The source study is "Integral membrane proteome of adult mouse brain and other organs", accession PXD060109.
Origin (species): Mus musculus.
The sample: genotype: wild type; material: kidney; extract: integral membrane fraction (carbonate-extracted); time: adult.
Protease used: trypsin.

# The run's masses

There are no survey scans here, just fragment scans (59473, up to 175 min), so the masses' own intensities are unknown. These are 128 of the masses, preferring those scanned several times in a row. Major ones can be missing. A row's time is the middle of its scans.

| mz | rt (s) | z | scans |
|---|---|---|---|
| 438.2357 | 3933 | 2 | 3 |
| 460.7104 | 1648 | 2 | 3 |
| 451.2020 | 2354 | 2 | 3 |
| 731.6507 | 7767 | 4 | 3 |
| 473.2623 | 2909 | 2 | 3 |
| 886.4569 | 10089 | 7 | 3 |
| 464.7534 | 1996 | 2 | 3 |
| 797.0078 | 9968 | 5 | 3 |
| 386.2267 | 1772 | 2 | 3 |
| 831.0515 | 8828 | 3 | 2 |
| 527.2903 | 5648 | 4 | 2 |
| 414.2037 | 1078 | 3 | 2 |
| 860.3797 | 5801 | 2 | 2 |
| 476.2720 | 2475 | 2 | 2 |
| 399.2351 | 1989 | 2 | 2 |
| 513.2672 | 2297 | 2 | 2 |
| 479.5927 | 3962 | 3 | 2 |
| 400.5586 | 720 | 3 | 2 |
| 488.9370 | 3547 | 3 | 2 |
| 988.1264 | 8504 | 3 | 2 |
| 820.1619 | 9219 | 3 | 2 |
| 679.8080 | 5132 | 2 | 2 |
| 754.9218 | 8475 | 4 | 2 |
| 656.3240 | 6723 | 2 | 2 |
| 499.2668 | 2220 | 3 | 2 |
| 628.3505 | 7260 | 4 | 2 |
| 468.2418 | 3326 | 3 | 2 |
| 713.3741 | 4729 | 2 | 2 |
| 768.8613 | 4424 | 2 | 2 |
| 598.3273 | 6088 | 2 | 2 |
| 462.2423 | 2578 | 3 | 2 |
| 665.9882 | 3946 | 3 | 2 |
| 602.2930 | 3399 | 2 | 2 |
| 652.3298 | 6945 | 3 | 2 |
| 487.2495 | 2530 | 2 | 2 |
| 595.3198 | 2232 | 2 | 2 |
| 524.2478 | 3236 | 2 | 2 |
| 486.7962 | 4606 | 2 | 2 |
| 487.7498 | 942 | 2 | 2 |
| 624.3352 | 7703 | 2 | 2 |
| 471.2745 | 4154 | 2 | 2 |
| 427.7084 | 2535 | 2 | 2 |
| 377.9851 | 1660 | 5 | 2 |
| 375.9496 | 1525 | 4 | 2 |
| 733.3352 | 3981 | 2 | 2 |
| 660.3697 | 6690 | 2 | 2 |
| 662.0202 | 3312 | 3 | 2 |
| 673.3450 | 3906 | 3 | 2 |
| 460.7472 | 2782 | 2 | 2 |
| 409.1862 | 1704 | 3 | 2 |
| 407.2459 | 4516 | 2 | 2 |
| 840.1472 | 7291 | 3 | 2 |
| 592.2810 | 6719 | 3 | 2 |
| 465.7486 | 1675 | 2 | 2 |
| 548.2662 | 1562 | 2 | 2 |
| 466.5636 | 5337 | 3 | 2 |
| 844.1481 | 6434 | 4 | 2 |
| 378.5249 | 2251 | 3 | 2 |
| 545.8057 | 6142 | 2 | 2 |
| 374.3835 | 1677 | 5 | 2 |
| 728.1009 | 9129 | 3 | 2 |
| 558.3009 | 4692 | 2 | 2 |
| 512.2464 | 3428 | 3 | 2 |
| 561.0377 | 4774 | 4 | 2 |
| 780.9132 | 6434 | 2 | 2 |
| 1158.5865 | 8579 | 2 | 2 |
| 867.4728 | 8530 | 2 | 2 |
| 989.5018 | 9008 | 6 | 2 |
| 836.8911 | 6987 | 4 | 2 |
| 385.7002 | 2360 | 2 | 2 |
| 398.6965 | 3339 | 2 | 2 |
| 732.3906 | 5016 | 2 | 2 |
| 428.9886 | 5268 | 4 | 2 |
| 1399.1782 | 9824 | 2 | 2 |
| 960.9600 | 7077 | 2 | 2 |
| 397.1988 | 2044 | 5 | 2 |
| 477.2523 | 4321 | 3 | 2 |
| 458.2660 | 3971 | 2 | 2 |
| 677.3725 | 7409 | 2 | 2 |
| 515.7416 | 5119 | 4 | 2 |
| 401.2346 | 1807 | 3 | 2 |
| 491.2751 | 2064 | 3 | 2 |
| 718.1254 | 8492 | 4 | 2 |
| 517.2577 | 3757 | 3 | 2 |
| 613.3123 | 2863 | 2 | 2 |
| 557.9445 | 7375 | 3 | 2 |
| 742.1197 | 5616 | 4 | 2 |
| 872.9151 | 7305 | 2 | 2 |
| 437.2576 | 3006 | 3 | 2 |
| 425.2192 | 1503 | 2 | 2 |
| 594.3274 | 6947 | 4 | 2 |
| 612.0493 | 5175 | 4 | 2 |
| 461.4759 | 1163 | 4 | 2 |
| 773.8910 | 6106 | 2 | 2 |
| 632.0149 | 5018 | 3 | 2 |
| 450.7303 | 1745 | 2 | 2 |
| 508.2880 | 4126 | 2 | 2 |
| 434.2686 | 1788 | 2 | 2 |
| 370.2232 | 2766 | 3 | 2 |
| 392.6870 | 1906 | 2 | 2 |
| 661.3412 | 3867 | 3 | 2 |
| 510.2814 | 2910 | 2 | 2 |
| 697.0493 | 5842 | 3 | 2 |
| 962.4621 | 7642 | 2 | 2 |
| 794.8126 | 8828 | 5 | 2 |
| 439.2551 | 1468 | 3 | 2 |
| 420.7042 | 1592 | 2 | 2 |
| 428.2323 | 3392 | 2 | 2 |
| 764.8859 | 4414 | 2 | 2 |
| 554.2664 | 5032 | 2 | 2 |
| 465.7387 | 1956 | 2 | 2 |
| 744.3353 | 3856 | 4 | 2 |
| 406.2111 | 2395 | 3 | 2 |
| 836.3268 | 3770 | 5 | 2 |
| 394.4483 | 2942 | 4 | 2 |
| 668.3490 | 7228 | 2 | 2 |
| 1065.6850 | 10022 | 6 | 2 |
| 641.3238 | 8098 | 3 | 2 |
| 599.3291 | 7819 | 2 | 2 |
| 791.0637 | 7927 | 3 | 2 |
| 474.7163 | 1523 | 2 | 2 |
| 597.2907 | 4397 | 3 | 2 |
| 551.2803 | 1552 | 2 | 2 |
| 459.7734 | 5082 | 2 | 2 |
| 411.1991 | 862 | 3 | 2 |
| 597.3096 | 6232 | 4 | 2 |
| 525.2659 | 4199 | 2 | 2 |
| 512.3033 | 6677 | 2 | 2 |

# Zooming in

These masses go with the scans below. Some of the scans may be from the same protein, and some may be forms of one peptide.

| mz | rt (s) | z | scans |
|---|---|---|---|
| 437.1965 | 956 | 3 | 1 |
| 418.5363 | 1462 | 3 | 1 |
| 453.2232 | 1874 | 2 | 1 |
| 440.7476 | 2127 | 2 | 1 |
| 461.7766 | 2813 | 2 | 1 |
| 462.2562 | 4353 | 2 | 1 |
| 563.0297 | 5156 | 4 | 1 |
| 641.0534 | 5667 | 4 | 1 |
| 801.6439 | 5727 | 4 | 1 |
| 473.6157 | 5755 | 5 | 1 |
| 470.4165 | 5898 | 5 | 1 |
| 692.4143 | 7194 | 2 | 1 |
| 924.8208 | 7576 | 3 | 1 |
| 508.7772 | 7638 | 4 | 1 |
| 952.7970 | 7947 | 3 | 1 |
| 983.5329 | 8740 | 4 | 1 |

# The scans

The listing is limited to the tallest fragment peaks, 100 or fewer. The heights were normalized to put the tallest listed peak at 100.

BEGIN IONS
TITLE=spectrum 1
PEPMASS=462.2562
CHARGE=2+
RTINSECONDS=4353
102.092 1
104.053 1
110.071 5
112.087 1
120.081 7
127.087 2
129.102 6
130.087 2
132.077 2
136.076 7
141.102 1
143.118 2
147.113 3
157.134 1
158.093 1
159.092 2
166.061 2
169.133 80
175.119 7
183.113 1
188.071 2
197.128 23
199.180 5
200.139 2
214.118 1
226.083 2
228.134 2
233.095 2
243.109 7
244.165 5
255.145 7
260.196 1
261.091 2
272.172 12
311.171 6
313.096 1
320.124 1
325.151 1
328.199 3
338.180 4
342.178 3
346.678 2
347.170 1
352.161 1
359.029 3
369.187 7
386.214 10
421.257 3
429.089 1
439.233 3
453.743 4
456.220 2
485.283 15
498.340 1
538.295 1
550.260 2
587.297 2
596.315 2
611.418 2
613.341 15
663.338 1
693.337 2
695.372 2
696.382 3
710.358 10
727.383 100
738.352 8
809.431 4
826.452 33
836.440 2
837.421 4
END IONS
Peak labels: 197.128: b2-H2O, 485.283: b4, 175.119: y1, 136.076: imm Y, 311.171: b3-H2O, 338.180: y2, 453.743: prec-NH3++, 439.233: y3, 346.678: y5-NH3++, 158.093: y1-NH3, 112.087: imm R-NH3
Leading candidate: LTNRTYR
P(correct): 85%
From: Inactive rhomboid protein 1 (Rhbdf1, Q6PIX5)

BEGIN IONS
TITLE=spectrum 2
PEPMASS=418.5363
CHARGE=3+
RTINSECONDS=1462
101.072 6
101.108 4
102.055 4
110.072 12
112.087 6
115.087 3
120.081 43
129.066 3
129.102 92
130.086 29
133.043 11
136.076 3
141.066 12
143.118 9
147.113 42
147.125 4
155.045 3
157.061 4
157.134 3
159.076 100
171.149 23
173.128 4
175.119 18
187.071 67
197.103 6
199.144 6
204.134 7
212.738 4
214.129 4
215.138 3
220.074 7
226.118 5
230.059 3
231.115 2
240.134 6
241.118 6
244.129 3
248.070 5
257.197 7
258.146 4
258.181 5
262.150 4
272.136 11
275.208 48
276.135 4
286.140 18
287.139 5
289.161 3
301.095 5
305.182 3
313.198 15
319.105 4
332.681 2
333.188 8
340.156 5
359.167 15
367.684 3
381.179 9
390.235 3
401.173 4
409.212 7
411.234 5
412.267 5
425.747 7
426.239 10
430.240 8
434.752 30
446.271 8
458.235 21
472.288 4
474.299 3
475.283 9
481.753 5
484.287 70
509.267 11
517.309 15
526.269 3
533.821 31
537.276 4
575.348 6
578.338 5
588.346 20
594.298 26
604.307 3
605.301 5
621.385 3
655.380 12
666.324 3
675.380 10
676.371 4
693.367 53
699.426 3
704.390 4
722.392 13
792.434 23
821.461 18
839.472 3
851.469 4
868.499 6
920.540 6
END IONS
Peak labels: 129.102: y1-H2O, 275.208: y2, 120.081: imm F, 147.113: y1, 130.086: y1-NH3, 133.043: imm C(cam), 426.239: y7++, 257.197: y2-H2O, 101.072: imm Q, 575.348: y5, 481.753: y8-NH3++, 258.181: y2-NH3, 704.390: y6, 102.055: imm E, 101.108: imm K, 851.469: y7, 474.299: y4
Leading candidate: NC[Carbamidomethyl]QFETAQKK
P(correct): 99%
From: Disintegrin and metalloproteinase domain-containing protein 17 (Adam17, Q9Z0F8)

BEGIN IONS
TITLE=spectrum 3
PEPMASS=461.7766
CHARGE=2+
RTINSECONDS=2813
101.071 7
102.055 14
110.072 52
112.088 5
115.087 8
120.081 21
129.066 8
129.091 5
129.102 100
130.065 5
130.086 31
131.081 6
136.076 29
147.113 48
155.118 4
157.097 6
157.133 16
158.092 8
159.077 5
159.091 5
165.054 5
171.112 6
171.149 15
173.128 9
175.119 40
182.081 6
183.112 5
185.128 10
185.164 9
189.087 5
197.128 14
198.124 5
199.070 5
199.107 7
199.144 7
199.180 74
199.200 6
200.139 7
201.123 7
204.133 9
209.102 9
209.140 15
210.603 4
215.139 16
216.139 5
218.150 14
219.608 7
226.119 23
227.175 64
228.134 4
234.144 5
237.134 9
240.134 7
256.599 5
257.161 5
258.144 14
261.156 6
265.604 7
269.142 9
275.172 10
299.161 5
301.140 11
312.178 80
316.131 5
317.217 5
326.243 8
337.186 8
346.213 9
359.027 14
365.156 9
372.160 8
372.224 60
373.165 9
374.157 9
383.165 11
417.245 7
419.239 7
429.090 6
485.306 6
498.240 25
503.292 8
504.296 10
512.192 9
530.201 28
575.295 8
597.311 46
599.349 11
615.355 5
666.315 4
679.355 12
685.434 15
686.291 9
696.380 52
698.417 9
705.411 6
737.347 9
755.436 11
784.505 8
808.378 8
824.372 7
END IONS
Peak labels: 312.178: y2, 199.180: a2, 227.175: b2, 696.380: y6, 110.072: imm H, 597.311: y5, 175.119: y1, 498.240: y4, 679.355: y6-NH3, 158.092: y1-NH3, 326.243: b3, 299.161: y5++, 112.088: imm R-NH3
Leading candidate: LLVVADHR
P(correct): 98%
From: Disintegrin and metalloproteinase domain-containing protein 17 (Adam17, Q9Z0F8)
Apparently also in the isolation window: AHSSM[Oxidation]VGVNLPQK (3+), giving 147.113: y1, 209.102: b2, 275.172: y2, 372.224: y3, 383.165: b4, 485.306: y4, 530.201: b5, 599.349: y5, 686.291: b7, 698.417: y6, 755.436: y7

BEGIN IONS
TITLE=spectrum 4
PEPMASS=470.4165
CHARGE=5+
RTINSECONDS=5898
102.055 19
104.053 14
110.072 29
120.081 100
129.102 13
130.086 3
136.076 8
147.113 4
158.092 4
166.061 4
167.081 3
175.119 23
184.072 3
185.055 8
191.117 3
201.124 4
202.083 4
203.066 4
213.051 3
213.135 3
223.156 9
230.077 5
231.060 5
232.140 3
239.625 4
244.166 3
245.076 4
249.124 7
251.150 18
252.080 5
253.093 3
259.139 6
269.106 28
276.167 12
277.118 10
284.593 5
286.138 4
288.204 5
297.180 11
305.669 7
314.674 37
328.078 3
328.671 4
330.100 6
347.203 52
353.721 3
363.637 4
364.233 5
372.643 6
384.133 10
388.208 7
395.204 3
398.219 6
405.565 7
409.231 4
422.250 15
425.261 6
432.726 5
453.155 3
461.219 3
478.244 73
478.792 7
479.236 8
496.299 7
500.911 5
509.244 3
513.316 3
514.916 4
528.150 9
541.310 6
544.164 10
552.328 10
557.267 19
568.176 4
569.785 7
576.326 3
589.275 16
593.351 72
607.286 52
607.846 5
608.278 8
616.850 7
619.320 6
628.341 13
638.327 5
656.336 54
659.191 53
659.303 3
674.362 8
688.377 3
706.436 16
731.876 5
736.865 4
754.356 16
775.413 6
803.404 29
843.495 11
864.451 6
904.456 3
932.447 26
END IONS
Peak labels: 120.081: imm F, 593.351: y5, 659.191: b5, 110.072: imm H, 269.106: b2, 175.119: y1, 102.055: imm E, 706.436: y6, 422.250: y7++, 104.053: imm M, 297.180: y5++, 843.495: y7, 552.328: y9++, 384.133: b3, 544.164: b4, 528.150: internal HDC[Carbamidomethyl]D, 674.362: y11++, 616.850: y10++, 478.792: y8++, 496.299: y4, 398.219: internal FLH, 425.261: y3, 330.100: b5++, 288.204: y2, 364.233: internal LHL, 607.846: y10-H2O++, 731.876: y12++, 158.092: y1-NH3, 353.721: y6++, 213.135: y3++, 576.326: y5-NH3
Leading candidate: MHDC[Carbamidomethyl]DINDDEFLHLPAHLR
P(correct): 99%
From: Mitochondrial import inner membrane translocase subunit Tim29 (Timm29, Q8BGX2)
Apparently also in the isolation window: DGVREVFEMATR (3+), giving 276.167: y2, 347.203: y3, 478.244: y4, 557.267: b5, 607.286: y5, 656.336: b6, 754.356: y6, 803.404: b7, 932.447: b8

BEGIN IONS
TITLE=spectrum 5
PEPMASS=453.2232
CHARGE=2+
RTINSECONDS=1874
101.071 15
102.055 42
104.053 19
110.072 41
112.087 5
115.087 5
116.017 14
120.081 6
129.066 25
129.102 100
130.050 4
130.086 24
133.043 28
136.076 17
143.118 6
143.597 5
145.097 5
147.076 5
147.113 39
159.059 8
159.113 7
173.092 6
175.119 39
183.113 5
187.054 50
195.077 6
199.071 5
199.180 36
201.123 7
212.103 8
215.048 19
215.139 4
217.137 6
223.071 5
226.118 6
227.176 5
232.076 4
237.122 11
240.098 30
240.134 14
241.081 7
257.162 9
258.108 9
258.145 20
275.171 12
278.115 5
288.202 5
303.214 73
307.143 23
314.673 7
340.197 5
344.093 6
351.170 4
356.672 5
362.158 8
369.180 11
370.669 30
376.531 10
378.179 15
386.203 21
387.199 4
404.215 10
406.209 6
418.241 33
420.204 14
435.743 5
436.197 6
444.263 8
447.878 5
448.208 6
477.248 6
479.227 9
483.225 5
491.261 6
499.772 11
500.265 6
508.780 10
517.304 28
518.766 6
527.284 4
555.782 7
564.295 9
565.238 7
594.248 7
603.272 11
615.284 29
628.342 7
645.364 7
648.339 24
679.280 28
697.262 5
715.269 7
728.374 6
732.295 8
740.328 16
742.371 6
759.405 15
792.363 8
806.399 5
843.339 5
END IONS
Peak labels: 129.102: y1-H2O, 102.055: a1, 147.113: y1, 240.098: b2-H2O, 517.304: y4, 648.339: y5, 130.086: y1-NH3, 386.203: y3-H2O, 258.145: y2-NH3, 104.053: imm M, 101.071: imm Q, 275.171: y2, 404.215: y3, 257.162: y2-H2O, 258.108: b2, 241.081: b2-NH3
Leading candidate: EQMLEQK
P(correct): 98%
From: Sarcolemmal membrane-associated protein (Slmap, Q3URD3)

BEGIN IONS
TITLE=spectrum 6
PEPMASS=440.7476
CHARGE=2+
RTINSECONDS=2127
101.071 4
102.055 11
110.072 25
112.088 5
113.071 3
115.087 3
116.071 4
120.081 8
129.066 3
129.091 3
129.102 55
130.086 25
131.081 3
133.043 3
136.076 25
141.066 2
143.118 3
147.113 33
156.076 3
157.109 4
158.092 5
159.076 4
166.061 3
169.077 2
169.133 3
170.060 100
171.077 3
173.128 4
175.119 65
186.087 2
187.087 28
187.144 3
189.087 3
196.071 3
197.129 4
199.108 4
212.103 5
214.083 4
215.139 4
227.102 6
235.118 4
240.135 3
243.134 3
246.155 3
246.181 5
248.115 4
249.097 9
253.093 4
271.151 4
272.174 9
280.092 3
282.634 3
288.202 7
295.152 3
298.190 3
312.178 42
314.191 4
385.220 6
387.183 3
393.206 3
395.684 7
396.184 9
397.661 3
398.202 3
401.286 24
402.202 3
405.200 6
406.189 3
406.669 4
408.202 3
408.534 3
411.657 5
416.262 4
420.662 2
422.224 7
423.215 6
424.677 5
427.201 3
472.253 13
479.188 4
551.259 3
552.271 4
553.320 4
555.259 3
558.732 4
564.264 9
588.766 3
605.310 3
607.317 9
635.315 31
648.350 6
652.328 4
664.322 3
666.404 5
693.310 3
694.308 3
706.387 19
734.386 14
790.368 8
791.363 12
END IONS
Peak labels: 129.102: y1-H2O, 147.113: y1, 635.315: b5, 136.076: imm Y, 130.086: y1-NH3, 706.387: a6, 734.386: b6, 472.253: b4, 607.317: a5, 385.220: b3, 246.181: y2, 112.088: imm R-NH3
Leading candidate: RIDSYVK
P(correct): 90%
From: Inactive rhomboid protein 1 (Rhbdf1, Q6PIX5)

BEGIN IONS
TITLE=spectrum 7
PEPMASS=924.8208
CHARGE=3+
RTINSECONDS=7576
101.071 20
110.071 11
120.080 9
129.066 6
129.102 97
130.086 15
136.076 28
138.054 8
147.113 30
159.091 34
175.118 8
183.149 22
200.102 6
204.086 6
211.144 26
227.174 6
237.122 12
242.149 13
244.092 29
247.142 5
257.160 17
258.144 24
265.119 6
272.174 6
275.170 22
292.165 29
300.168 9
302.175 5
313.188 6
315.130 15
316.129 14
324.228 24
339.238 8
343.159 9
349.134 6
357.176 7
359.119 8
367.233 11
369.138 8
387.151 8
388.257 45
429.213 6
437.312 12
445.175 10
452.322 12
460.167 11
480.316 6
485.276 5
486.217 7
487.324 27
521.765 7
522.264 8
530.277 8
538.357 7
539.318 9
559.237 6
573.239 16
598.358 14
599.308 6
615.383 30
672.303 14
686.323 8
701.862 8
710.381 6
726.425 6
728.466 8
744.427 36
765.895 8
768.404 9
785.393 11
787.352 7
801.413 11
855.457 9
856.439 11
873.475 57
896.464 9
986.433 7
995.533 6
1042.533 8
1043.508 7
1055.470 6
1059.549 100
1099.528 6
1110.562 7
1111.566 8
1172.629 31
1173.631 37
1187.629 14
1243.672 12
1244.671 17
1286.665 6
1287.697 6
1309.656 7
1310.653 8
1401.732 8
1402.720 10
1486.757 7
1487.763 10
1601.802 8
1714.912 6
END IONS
Peak labels: 1059.549: y8, 129.102: y1-H2O, 873.475: y7, 388.257: y3, 1173.631: y9 iso1, 744.427: y6, 159.091: imm W, 1172.629: y9, 615.383: b5, 147.113: y1, 244.092: internal DQ, 292.165: b2, 136.076: imm Y, 487.324: y4, 211.144: internal PI, 258.144: y2-NH3, 324.228: internal PII, 183.149: internal PI-CO, 275.170: y2, 101.071: imm Q, 257.160: y2-H2O, 1244.671: y10 iso1, 315.130: internal DQA, 130.086: y1-NH3, 598.358: b5-NH3, 316.129: internal WE, 1187.629: b10, 242.149: internal LQ, 1243.672: y10, 437.312: internal PIIL, 452.322: internal KPII, 460.167: internal TDDQ, 856.439: y7-NH3, 1487.763: y12 iso1, 445.175: internal WEE, 855.457: y7-H2O, 343.159: internal DQV, 300.168: internal LW, 339.238: internal KPI, 522.264: y8-NH3++ iso1, 359.119: internal DDQ, 1401.732: b12, 369.138: internal EEQ-H2O, 387.151: internal EEQ, 728.466: b6, 1042.533: b9-NH3, 530.277: y8++, 521.765: y8-NH3++, 357.176: internal EQV, 1486.757: y12, 486.217: internal EEQV, 538.357: internal PIILT, 227.174: internal II, 313.188: internal QAL, 200.102: internal QA, 726.425: y6-H2O, 429.213: internal LWE, 272.174: internal LW-CO, 485.276: b4-NH3
Leading candidate: YKPIILTDDQVDQALWEEQVLQK
P(correct): 99%
From: Mitochondrial import inner membrane translocase subunit Tim29 (Timm29, Q8BGX2)

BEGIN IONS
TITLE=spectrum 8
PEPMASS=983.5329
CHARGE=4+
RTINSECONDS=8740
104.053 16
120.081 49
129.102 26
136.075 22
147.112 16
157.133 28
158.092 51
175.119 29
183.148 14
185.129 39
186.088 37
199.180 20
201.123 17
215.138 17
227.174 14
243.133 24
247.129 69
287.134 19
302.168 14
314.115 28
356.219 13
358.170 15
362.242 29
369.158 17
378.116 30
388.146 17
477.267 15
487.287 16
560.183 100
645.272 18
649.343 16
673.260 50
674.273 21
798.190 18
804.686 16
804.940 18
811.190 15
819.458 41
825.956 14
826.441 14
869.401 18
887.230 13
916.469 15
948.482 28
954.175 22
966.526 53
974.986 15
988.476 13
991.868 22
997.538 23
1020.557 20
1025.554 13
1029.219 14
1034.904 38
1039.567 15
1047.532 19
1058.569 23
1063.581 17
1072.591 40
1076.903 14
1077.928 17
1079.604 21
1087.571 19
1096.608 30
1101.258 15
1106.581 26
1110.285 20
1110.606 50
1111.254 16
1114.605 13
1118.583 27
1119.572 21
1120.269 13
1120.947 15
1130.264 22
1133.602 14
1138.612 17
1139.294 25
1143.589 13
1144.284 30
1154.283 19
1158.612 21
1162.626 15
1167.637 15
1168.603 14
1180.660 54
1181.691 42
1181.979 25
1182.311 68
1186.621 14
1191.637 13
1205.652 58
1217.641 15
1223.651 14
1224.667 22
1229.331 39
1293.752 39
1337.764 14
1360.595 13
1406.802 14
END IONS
Peak labels: no assignments
Leading candidate: not identified

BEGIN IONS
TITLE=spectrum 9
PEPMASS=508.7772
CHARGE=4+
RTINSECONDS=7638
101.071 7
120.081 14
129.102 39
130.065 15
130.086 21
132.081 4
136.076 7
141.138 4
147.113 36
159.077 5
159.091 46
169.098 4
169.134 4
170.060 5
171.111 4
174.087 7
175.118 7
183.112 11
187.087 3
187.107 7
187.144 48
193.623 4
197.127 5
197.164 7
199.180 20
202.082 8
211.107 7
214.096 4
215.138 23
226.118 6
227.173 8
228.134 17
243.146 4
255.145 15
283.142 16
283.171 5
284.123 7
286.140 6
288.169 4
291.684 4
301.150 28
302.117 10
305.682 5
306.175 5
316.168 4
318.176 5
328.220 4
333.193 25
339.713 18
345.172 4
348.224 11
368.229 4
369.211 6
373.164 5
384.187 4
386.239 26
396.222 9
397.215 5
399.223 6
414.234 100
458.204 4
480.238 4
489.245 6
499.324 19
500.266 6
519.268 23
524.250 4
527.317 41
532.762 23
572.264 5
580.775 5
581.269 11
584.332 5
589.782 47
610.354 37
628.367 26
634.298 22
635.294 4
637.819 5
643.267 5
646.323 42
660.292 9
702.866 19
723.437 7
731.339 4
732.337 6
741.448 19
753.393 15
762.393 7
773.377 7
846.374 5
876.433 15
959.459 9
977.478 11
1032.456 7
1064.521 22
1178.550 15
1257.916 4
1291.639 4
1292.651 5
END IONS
Peak labels: 414.234: b4, 187.144: internal LT-CO, 589.782: y9++, 159.091: imm W, 646.323: y10++, 527.317: b5, 129.102: y1-H2O, 610.354: b6-H2O, 147.113: y1, 301.150: b3, 386.239: a4, 628.367: b6, 333.193: y2, 519.268: y3, 215.138: internal LT, 532.762: y8++, 1064.521: y8, 634.298: y4, 130.086: y1-NH3, 199.180: internal IL-CO, 741.448: b7, 499.324: a5, 702.866: y11++, 228.134: internal LN, 283.142: b3-H2O, 753.393: y12++, 876.433: y6, 1178.550: y9, 977.478: y7, 581.269: y9-NH3++, 396.222: b4-H2O, 227.173: internal IL, 202.082: internal NS, 762.393: y5, 723.437: b7-H2O, 174.087: internal NS-CO, 284.123: b3-NH3, 286.140: internal GDI, 489.245: y7++, 399.223: internal GDIL, 197.127: internal LT-H2O, 305.682: b6-H2O++, 637.819: y10-NH3++, 373.164: internal WW, 580.775: y9-H2O++, 306.175: b6-NH3++, 1292.651: y10 iso1, 316.168: y2-NH3, 169.098: b2-NH3, 1291.639: y10, 524.250: y8-NH3++, 345.172: internal WW-CO, 243.146: internal NK, 480.238: y7-H2O++, 328.220: internal ILT
Leading candidate: KGDILTLLNSTNKDWWK
P(correct): 99%
From: Spectrin alpha chain, non-erythrocytic 1 (Sptan1, P16546)

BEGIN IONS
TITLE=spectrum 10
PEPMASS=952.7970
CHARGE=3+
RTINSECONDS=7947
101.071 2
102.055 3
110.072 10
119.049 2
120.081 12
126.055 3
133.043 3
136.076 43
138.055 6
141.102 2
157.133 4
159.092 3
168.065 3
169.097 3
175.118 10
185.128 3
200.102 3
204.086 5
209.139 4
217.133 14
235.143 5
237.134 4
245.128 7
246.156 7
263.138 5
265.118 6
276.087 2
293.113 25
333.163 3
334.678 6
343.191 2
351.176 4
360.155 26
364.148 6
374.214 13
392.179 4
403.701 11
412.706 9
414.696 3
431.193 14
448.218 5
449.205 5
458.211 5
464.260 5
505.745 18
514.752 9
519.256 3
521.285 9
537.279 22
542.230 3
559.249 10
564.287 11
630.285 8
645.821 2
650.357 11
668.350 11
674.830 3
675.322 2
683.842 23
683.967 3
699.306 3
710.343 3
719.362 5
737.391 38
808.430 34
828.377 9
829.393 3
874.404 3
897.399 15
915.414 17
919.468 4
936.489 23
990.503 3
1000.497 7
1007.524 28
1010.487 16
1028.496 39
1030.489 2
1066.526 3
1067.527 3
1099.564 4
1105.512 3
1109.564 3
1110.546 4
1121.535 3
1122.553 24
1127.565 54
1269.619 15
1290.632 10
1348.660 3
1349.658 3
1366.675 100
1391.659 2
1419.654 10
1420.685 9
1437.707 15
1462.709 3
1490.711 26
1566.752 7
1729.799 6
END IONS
Peak labels: 1366.675: y12, 1127.565: b10, 136.076: imm Y, 1028.496: b9, 737.391: y6, 808.430: y7, 1007.524: y9, 360.155: internal PFD, 1490.711: b13, 293.113: internal YE, 1122.553: y10, 936.489: y8, 683.842: y12++, 537.279: y4, 505.745: b9-H2O++, 915.414: b8, 1010.487: b9-H2O, 1269.619: y11, 897.399: b8-H2O, 1437.707: y13, 431.193: internal APFD, 217.133: internal PF-CO, 374.214: y3, 120.081: imm F, 668.350: b6, 650.357: y5, 564.287: b10++, 110.072: imm H, 175.118: y1, 1290.632: b11, 559.249: internal PFDAQ, 828.377: b7, 521.285: b5, 514.752: b9++, 1420.685: y13-NH3, 630.285: internal PFDAQA, 1566.752: y14, 245.128: internal PF, 1000.497: a9, 246.156: y2, 364.148: internal YEA, 1729.799: y15, 265.118: internal YE-CO, 334.678: b6++, 263.138: internal VY, 719.362: y13++, 464.260: b4, 458.211: b8++, 449.205: b8-H2O++, 235.143: internal VY-CO, 237.134: b2, 392.179: internal VYE, 209.139: a2, 919.468: y8-NH3, 351.176: b3, 1110.546: b10-NH3, 1099.564: a10, 1349.658: y12-NH3, 1348.660: y12-H2O, 1462.709: a13, 169.097: internal AP, 133.043: imm C(cam), 710.343: b12++, 102.055: imm E, 674.830: y12-H2O++, 1109.564: b10-H2O, 990.503: y9-NH3, 414.696: b7++, 200.102: internal AQ, 333.163: b3-H2O, 645.821: b11++, 141.102: internal AP-CO, 101.071: imm Q, 675.322: y12-NH3++
Leading candidate: HVNLGFC[Carbamidomethyl]SLVYEAPFDAQASLYQAR
P(correct): 99%
From: Mitochondrial import inner membrane translocase subunit Tim29 (Timm29, Q8BGX2)

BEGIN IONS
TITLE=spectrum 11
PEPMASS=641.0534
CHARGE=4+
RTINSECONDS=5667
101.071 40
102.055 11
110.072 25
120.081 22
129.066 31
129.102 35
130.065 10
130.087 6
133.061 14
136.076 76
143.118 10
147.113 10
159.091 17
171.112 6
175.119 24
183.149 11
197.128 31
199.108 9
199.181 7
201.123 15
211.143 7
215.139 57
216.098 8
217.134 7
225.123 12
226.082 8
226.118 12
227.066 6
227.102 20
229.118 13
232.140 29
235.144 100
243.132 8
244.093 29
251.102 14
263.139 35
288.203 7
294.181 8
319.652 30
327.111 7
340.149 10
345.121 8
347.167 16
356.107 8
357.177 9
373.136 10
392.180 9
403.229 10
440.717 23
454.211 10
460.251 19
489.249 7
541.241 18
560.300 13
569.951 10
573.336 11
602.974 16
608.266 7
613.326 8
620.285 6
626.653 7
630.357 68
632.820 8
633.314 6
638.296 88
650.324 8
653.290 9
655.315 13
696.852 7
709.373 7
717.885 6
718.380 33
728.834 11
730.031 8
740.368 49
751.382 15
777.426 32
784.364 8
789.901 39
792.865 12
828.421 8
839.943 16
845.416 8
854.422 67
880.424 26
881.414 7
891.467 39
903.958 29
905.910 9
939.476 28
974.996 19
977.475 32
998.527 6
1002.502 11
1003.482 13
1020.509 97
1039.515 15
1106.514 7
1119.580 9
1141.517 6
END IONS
Peak labels: 638.296: y5, 101.071: a2, 129.102: y1-H2O, 977.475: y8, 129.066: b2, 319.652: y5++, 880.424: y7, 110.072: imm H, 440.717: y7++, 120.081: imm F, 541.241: y4, 159.091: imm W, 751.382: y6, 792.865: b14++, 102.055: imm E, 147.113: y1, 454.211: y3, 905.910: b16++, 216.098: b3, 345.121: internal PSC[Carbamidomethyl], 294.181: y2, 327.111: internal PSC[Carbamidomethyl]-H2O, 1106.514: y9, 620.285: y5-H2O, 130.087: y1-NH3
Leading candidate: GASSVHC[Carbamidomethyl]QSLNKWEPELPSC[Carbamidomethyl]FK
P(correct): 99%
From: Complement component receptor 1-like protein (Cr1l, Q64735)

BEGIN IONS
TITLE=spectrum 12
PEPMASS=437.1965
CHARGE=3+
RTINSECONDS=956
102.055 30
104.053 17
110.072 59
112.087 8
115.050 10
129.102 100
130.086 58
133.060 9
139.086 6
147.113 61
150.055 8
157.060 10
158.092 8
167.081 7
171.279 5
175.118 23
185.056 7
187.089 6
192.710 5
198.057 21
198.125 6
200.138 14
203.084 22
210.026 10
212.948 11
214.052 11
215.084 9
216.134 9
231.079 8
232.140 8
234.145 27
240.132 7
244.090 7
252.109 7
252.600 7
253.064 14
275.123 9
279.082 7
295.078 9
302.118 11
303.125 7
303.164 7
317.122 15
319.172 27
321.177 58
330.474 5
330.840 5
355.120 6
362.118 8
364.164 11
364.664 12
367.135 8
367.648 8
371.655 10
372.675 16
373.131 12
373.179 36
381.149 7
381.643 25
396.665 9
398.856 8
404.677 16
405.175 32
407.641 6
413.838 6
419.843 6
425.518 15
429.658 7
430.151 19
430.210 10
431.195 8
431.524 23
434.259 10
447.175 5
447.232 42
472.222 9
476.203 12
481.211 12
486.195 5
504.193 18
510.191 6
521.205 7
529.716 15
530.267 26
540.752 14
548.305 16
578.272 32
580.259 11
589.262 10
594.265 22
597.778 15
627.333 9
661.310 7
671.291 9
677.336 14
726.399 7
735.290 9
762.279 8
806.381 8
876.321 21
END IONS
Peak labels: 129.102: y1-H2O, 147.113: y1, 110.072: imm H, 130.086: y1-NH3, 321.177: y3, 102.055: imm E, 234.145: y2, 381.643: b6++, 431.524: prec-NH3+++, 876.321: b7, 430.151: b7-NH3++, 504.193: b4, 548.305: y5, 317.122: b5++, 597.778: y10++, 529.716: b9-H2O++, 540.752: y9++, 677.336: y6, 373.131: b6-NH3++, 434.259: y4, 589.262: y10-NH3++, 472.222: y8++, 216.134: y2-H2O, 806.381: y7, 398.856: y10+++, 367.135: b3, 431.195: prec-H2O+++, 762.279: b6, 244.090: b4-NH3++, 252.600: b4++, 303.164: y3-H2O, 429.658: b7-H2O++, 510.191: internal HEEN, 486.195: b8-H2O++
Leading candidate: N[Deamidated]NHHEENISSK
P(correct): 75%
Lower-ranked matches: NN[Deamidated]HHEENISSK, probability 20%
From: Spectrin alpha chain, non-erythrocytic 1 (Sptan1, P16546)

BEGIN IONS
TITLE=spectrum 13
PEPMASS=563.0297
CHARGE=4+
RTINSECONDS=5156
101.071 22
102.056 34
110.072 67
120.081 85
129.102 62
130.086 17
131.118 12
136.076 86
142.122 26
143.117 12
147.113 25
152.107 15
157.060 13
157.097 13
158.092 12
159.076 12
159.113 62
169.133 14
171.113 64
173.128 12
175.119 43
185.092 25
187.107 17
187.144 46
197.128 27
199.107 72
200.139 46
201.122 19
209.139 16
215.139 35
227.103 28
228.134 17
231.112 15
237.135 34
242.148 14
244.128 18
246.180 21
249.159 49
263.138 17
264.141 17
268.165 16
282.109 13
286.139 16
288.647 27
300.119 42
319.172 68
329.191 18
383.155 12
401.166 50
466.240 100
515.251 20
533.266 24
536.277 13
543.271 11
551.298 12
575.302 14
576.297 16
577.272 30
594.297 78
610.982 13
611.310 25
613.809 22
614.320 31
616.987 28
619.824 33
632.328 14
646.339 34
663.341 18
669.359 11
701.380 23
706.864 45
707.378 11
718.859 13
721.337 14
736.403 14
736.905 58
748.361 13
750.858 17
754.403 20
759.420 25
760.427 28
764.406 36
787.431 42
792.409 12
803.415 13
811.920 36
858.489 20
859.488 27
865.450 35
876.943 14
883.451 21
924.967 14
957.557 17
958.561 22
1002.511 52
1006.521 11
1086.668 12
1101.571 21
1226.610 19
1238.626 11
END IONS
Peak labels: 466.240: y4, 120.081: imm F, 594.297: y5, 199.107: b2, 319.172: y3, 110.072: imm H, 171.113: a2, 1002.511: y9, 401.166: b4, 175.119: y1, 300.119: internal PSD, 764.406: y7, 865.450: y8, 102.056: imm E, 619.824: y11++, 577.272: y5-NH3, 288.647: y5-H2O++, 611.310: y11-NH3++, 101.071: imm Q, 1101.571: y10, 754.403: y14++, 286.139: b3, 576.297: y5-H2O, 282.109: internal PSD-H2O, 158.092: y1-NH3, 383.155: b4-H2O, 551.298: y10++, 1238.626: y11, 669.359: y12++, 707.378: y6
Leading candidate: TPSDPENGLVHVHTGIQFGSR picked at isotope +1
P(correct): 90%
From: Complement component receptor 1-like protein (Cr1l, Q64735)

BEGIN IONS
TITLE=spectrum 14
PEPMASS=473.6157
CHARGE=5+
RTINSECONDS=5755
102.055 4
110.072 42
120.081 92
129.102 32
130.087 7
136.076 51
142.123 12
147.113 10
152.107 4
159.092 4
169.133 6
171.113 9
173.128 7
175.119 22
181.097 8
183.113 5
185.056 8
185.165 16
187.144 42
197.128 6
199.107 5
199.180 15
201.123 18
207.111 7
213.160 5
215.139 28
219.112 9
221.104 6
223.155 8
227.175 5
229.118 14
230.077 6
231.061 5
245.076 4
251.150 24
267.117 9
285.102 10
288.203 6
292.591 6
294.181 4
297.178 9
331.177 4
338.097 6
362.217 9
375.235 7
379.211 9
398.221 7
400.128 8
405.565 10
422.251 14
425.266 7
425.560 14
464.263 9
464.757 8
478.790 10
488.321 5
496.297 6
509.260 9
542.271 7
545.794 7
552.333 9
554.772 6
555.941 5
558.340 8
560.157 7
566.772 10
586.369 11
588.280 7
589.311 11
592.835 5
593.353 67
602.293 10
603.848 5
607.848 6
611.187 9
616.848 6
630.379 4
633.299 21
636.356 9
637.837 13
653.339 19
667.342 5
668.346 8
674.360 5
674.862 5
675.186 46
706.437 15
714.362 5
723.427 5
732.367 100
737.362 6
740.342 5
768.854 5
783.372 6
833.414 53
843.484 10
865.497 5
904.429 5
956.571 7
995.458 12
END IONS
Relative to scan 4, this peptide measures about 16.00 Da heavier. Shared peaks include that scan's y5++, y6, y7, y7++, y8++, y9++, y10++ and y11++. Shifted by that mass, divided by the ion's charge: scan 4's b2 to 285.102, b3 to 400.128, b4 to 560.157, b5 to 675.186, b5++ to 338.097.
Peak labels: 120.081: imm F, 593.353: y5, 675.186: b5, 110.072: imm H, 175.119: y1, 706.437: y6, 422.251: y7++, 602.293: y15+++, 843.484: y7, 285.102: b2, 478.790: y8++, 297.178: y5++, 611.187: b5-CH4SO, 552.333: y9++, 400.128: b3, 560.157: b4, 398.221: internal FLH, 956.571: y8, 425.266: y3, 288.203: y2, 221.104: b2-CH4SO, 616.848: y10++, 496.297: y4, 607.848: y10-H2O++, 338.097: b5++, 674.862: y11++ iso1, 674.360: y11++, 102.055: imm E
Leading candidate: M[Oxidation]HDC[Carbamidomethyl]DINDDEFLHLPAHLR
P(correct): 99%
From: Mitochondrial import inner membrane translocase subunit Tim29 (Timm29, Q8BGX2)

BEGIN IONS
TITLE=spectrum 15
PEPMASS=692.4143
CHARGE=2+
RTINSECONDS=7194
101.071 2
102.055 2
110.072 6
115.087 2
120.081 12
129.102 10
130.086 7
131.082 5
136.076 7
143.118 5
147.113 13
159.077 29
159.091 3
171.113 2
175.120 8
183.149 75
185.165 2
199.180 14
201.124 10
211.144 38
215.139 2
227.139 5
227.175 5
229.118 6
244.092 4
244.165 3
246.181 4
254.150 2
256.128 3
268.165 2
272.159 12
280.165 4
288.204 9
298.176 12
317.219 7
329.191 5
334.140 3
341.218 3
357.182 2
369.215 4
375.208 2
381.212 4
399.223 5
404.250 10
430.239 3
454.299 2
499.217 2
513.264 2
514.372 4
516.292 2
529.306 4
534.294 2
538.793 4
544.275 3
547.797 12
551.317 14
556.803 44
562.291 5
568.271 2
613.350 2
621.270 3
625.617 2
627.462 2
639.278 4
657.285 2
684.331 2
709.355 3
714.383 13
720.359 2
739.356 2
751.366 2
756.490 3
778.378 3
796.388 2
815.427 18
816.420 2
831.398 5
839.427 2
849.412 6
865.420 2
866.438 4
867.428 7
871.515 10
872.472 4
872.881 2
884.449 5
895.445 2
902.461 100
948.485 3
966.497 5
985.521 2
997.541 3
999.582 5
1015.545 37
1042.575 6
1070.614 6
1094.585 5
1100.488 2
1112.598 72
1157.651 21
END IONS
Peak labels: 1157.651: y10, 199.180: a2, 871.515: y7, 288.204: y2, 175.120: y1, 1070.614: y9, 966.497: b9-NH3, 999.582: y8, 227.175: b2, 514.372: y4, 756.490: y6, 627.462: y5, 739.356: b7-H2O, 102.055: imm E, 101.071: imm Q
Leading candidate: LLSAQDEILLLR
P(correct): 90%
From: Sarcolemmal membrane-associated protein (Slmap, Q3URD3)
Apparently also in the isolation window: TGLPLSTYFSAVK (2+), giving 147.113: y1, 159.077: b2, 246.181: y2, 272.159: b3, 317.219: y3, 369.215: b4, 404.250: y4, 551.317: y5, 714.383: y6, 815.427: y7, 902.461: y8, 1015.545: y9, 1112.598: y10

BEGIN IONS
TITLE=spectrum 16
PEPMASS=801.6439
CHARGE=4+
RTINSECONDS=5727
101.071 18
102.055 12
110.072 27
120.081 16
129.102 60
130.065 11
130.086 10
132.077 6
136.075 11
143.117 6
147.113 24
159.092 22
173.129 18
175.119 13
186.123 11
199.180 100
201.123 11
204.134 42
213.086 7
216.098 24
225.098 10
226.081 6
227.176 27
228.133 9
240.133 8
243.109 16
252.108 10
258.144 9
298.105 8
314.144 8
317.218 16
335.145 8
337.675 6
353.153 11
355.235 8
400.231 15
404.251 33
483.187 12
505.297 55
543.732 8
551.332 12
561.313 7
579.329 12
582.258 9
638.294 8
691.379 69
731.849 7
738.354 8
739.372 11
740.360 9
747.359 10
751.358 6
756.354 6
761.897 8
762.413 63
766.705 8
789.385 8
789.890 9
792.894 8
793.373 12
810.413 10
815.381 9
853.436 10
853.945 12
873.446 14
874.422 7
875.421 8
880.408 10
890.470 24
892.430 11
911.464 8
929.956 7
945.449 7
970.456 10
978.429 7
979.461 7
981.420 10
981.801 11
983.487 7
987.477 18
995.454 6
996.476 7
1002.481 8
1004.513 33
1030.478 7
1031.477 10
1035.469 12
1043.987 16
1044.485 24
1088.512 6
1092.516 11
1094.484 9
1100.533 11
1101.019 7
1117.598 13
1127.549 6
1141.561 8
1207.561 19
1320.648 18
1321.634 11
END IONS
Peak labels: 199.180: a2, 691.379: y6, 762.413: y7, 129.102: y1-H2O, 505.297: y5, 204.134: y2, 404.251: y4, 1004.513: y9, 227.176: b2, 110.072: imm H, 216.098: internal QS, 147.113: y1, 1044.485: b18++ iso1, 890.470: y8, 159.092: imm W, 1207.561: b11, 173.129: internal SL-CO, 1320.648: b12, 101.071: imm Q, 987.477: y9-NH3, 243.109: internal NQ, 317.218: y3, 1043.987: b18++, 873.446: y8-NH3, 1117.598: y10, 551.332: a5, 102.055: imm E, 1035.469: b18-NH3++, 853.945: b15++ iso1, 579.329: b5, 201.123: internal SL, 353.153: internal QSH, 1100.533: b19++, 186.123: y2-H2O, 1092.516: b10, 130.086: y1-NH3, 225.098: internal SH, 970.456: b17-H2O++, 853.436: b15++, 258.144: internal KE, 228.133: internal LN, 789.890: b14++ iso1, 240.133: internal KE-H2O, 335.145: internal QSH-H2O, 314.144: internal NQA, 789.385: b14++, 875.421: b8-NH3, 355.235: b3, 979.461: b17++, 561.313: b5-H2O, 337.675: y6-NH3++
Leading candidate: LIQSHPESAEDLKEKC[Trioxidation]TELNQAWTSLGK
P(correct): 85%
From: Spectrin alpha chain, non-erythrocytic 1 (Sptan1, P16546)

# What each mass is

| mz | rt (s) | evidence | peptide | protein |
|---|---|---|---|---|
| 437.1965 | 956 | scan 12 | N[Deamidated]NHHEENISSK (site uncertain) | Sptan1 |
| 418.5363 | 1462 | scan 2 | NC[Carbamidomethyl]QFETAQKK | Adam17 |
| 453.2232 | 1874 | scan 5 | EQMLEQK | Slmap |
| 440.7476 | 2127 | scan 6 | RIDSYVK | Rhbdf1 |
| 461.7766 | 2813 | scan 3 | LLVVADHR | Adam17 |
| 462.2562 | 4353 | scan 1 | LTNRTYR | Rhbdf1 |
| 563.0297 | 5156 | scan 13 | TPSDPENGLVHVHTGIQFGSR picked at isotope +1 | Cr1l |
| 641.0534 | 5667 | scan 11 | GASSVHC[Carbamidomethyl]QSLNKWEPELPSC[Carbamidomethyl]FK | Cr1l |
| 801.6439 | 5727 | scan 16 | LIQSHPESAEDLKEKC[Trioxidation]TELNQAWTSLGK | Sptan1 |
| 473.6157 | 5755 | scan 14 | M[Oxidation]HDC[Carbamidomethyl]DINDDEFLHLPAHLR | Timm29 |
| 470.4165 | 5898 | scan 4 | MHDC[Carbamidomethyl]DINDDEFLHLPAHLR | Timm29 |
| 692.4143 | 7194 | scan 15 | LLSAQDEILLLR | Slmap |
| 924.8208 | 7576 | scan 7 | YKPIILTDDQVDQALWEEQVLQK | Timm29 |
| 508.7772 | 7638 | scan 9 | KGDILTLLNSTNKDWWK | Sptan1 |
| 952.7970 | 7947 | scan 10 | HVNLGFC[Carbamidomethyl]SLVYEAPFDAQASLYQAR | Timm29 |
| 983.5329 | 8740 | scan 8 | unknown | - |

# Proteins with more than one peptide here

- Scans 1 and 6: 2 peptides of Inactive rhomboid protein 1 (Rhbdf1, Q6PIX5). These scans cover residues 380-386 and 388-394 of its 856 residues.
- Scans 2 and 3: 2 peptides of Disintegrin and metalloproteinase domain-containing protein 17 (Adam17, Q9Z0F8). These scans cover residues 227-234 and 524-533 of its 827 residues.
- Scans 4, 7, 10 and 14: 3 peptides of Mitochondrial import inner membrane translocase subunit Tim29 (Timm29, Q8BGX2). These scans cover residues 130-154, 185-203 and 223-245 of its 266 residues.
- Scans 5 and 15: 2 peptides of Sarcolemmal membrane-associated protein (Slmap, Q3URD3). These scans cover residues 179-185 and 594-605 of its 845 residues.
- Scans 9, 12 and 16: 3 peptides of Spectrin alpha chain, non-erythrocytic 1 (Sptan1, P16546). These scans cover residues 990-1006, 1299-1326 and 1940-1950 of its 2472 residues.
- Scans 11 and 13: 2 peptides of Complement component receptor 1-like protein (Cr1l, Q64735). These scans cover residues 148-168 and 317-338 of its 483 residues.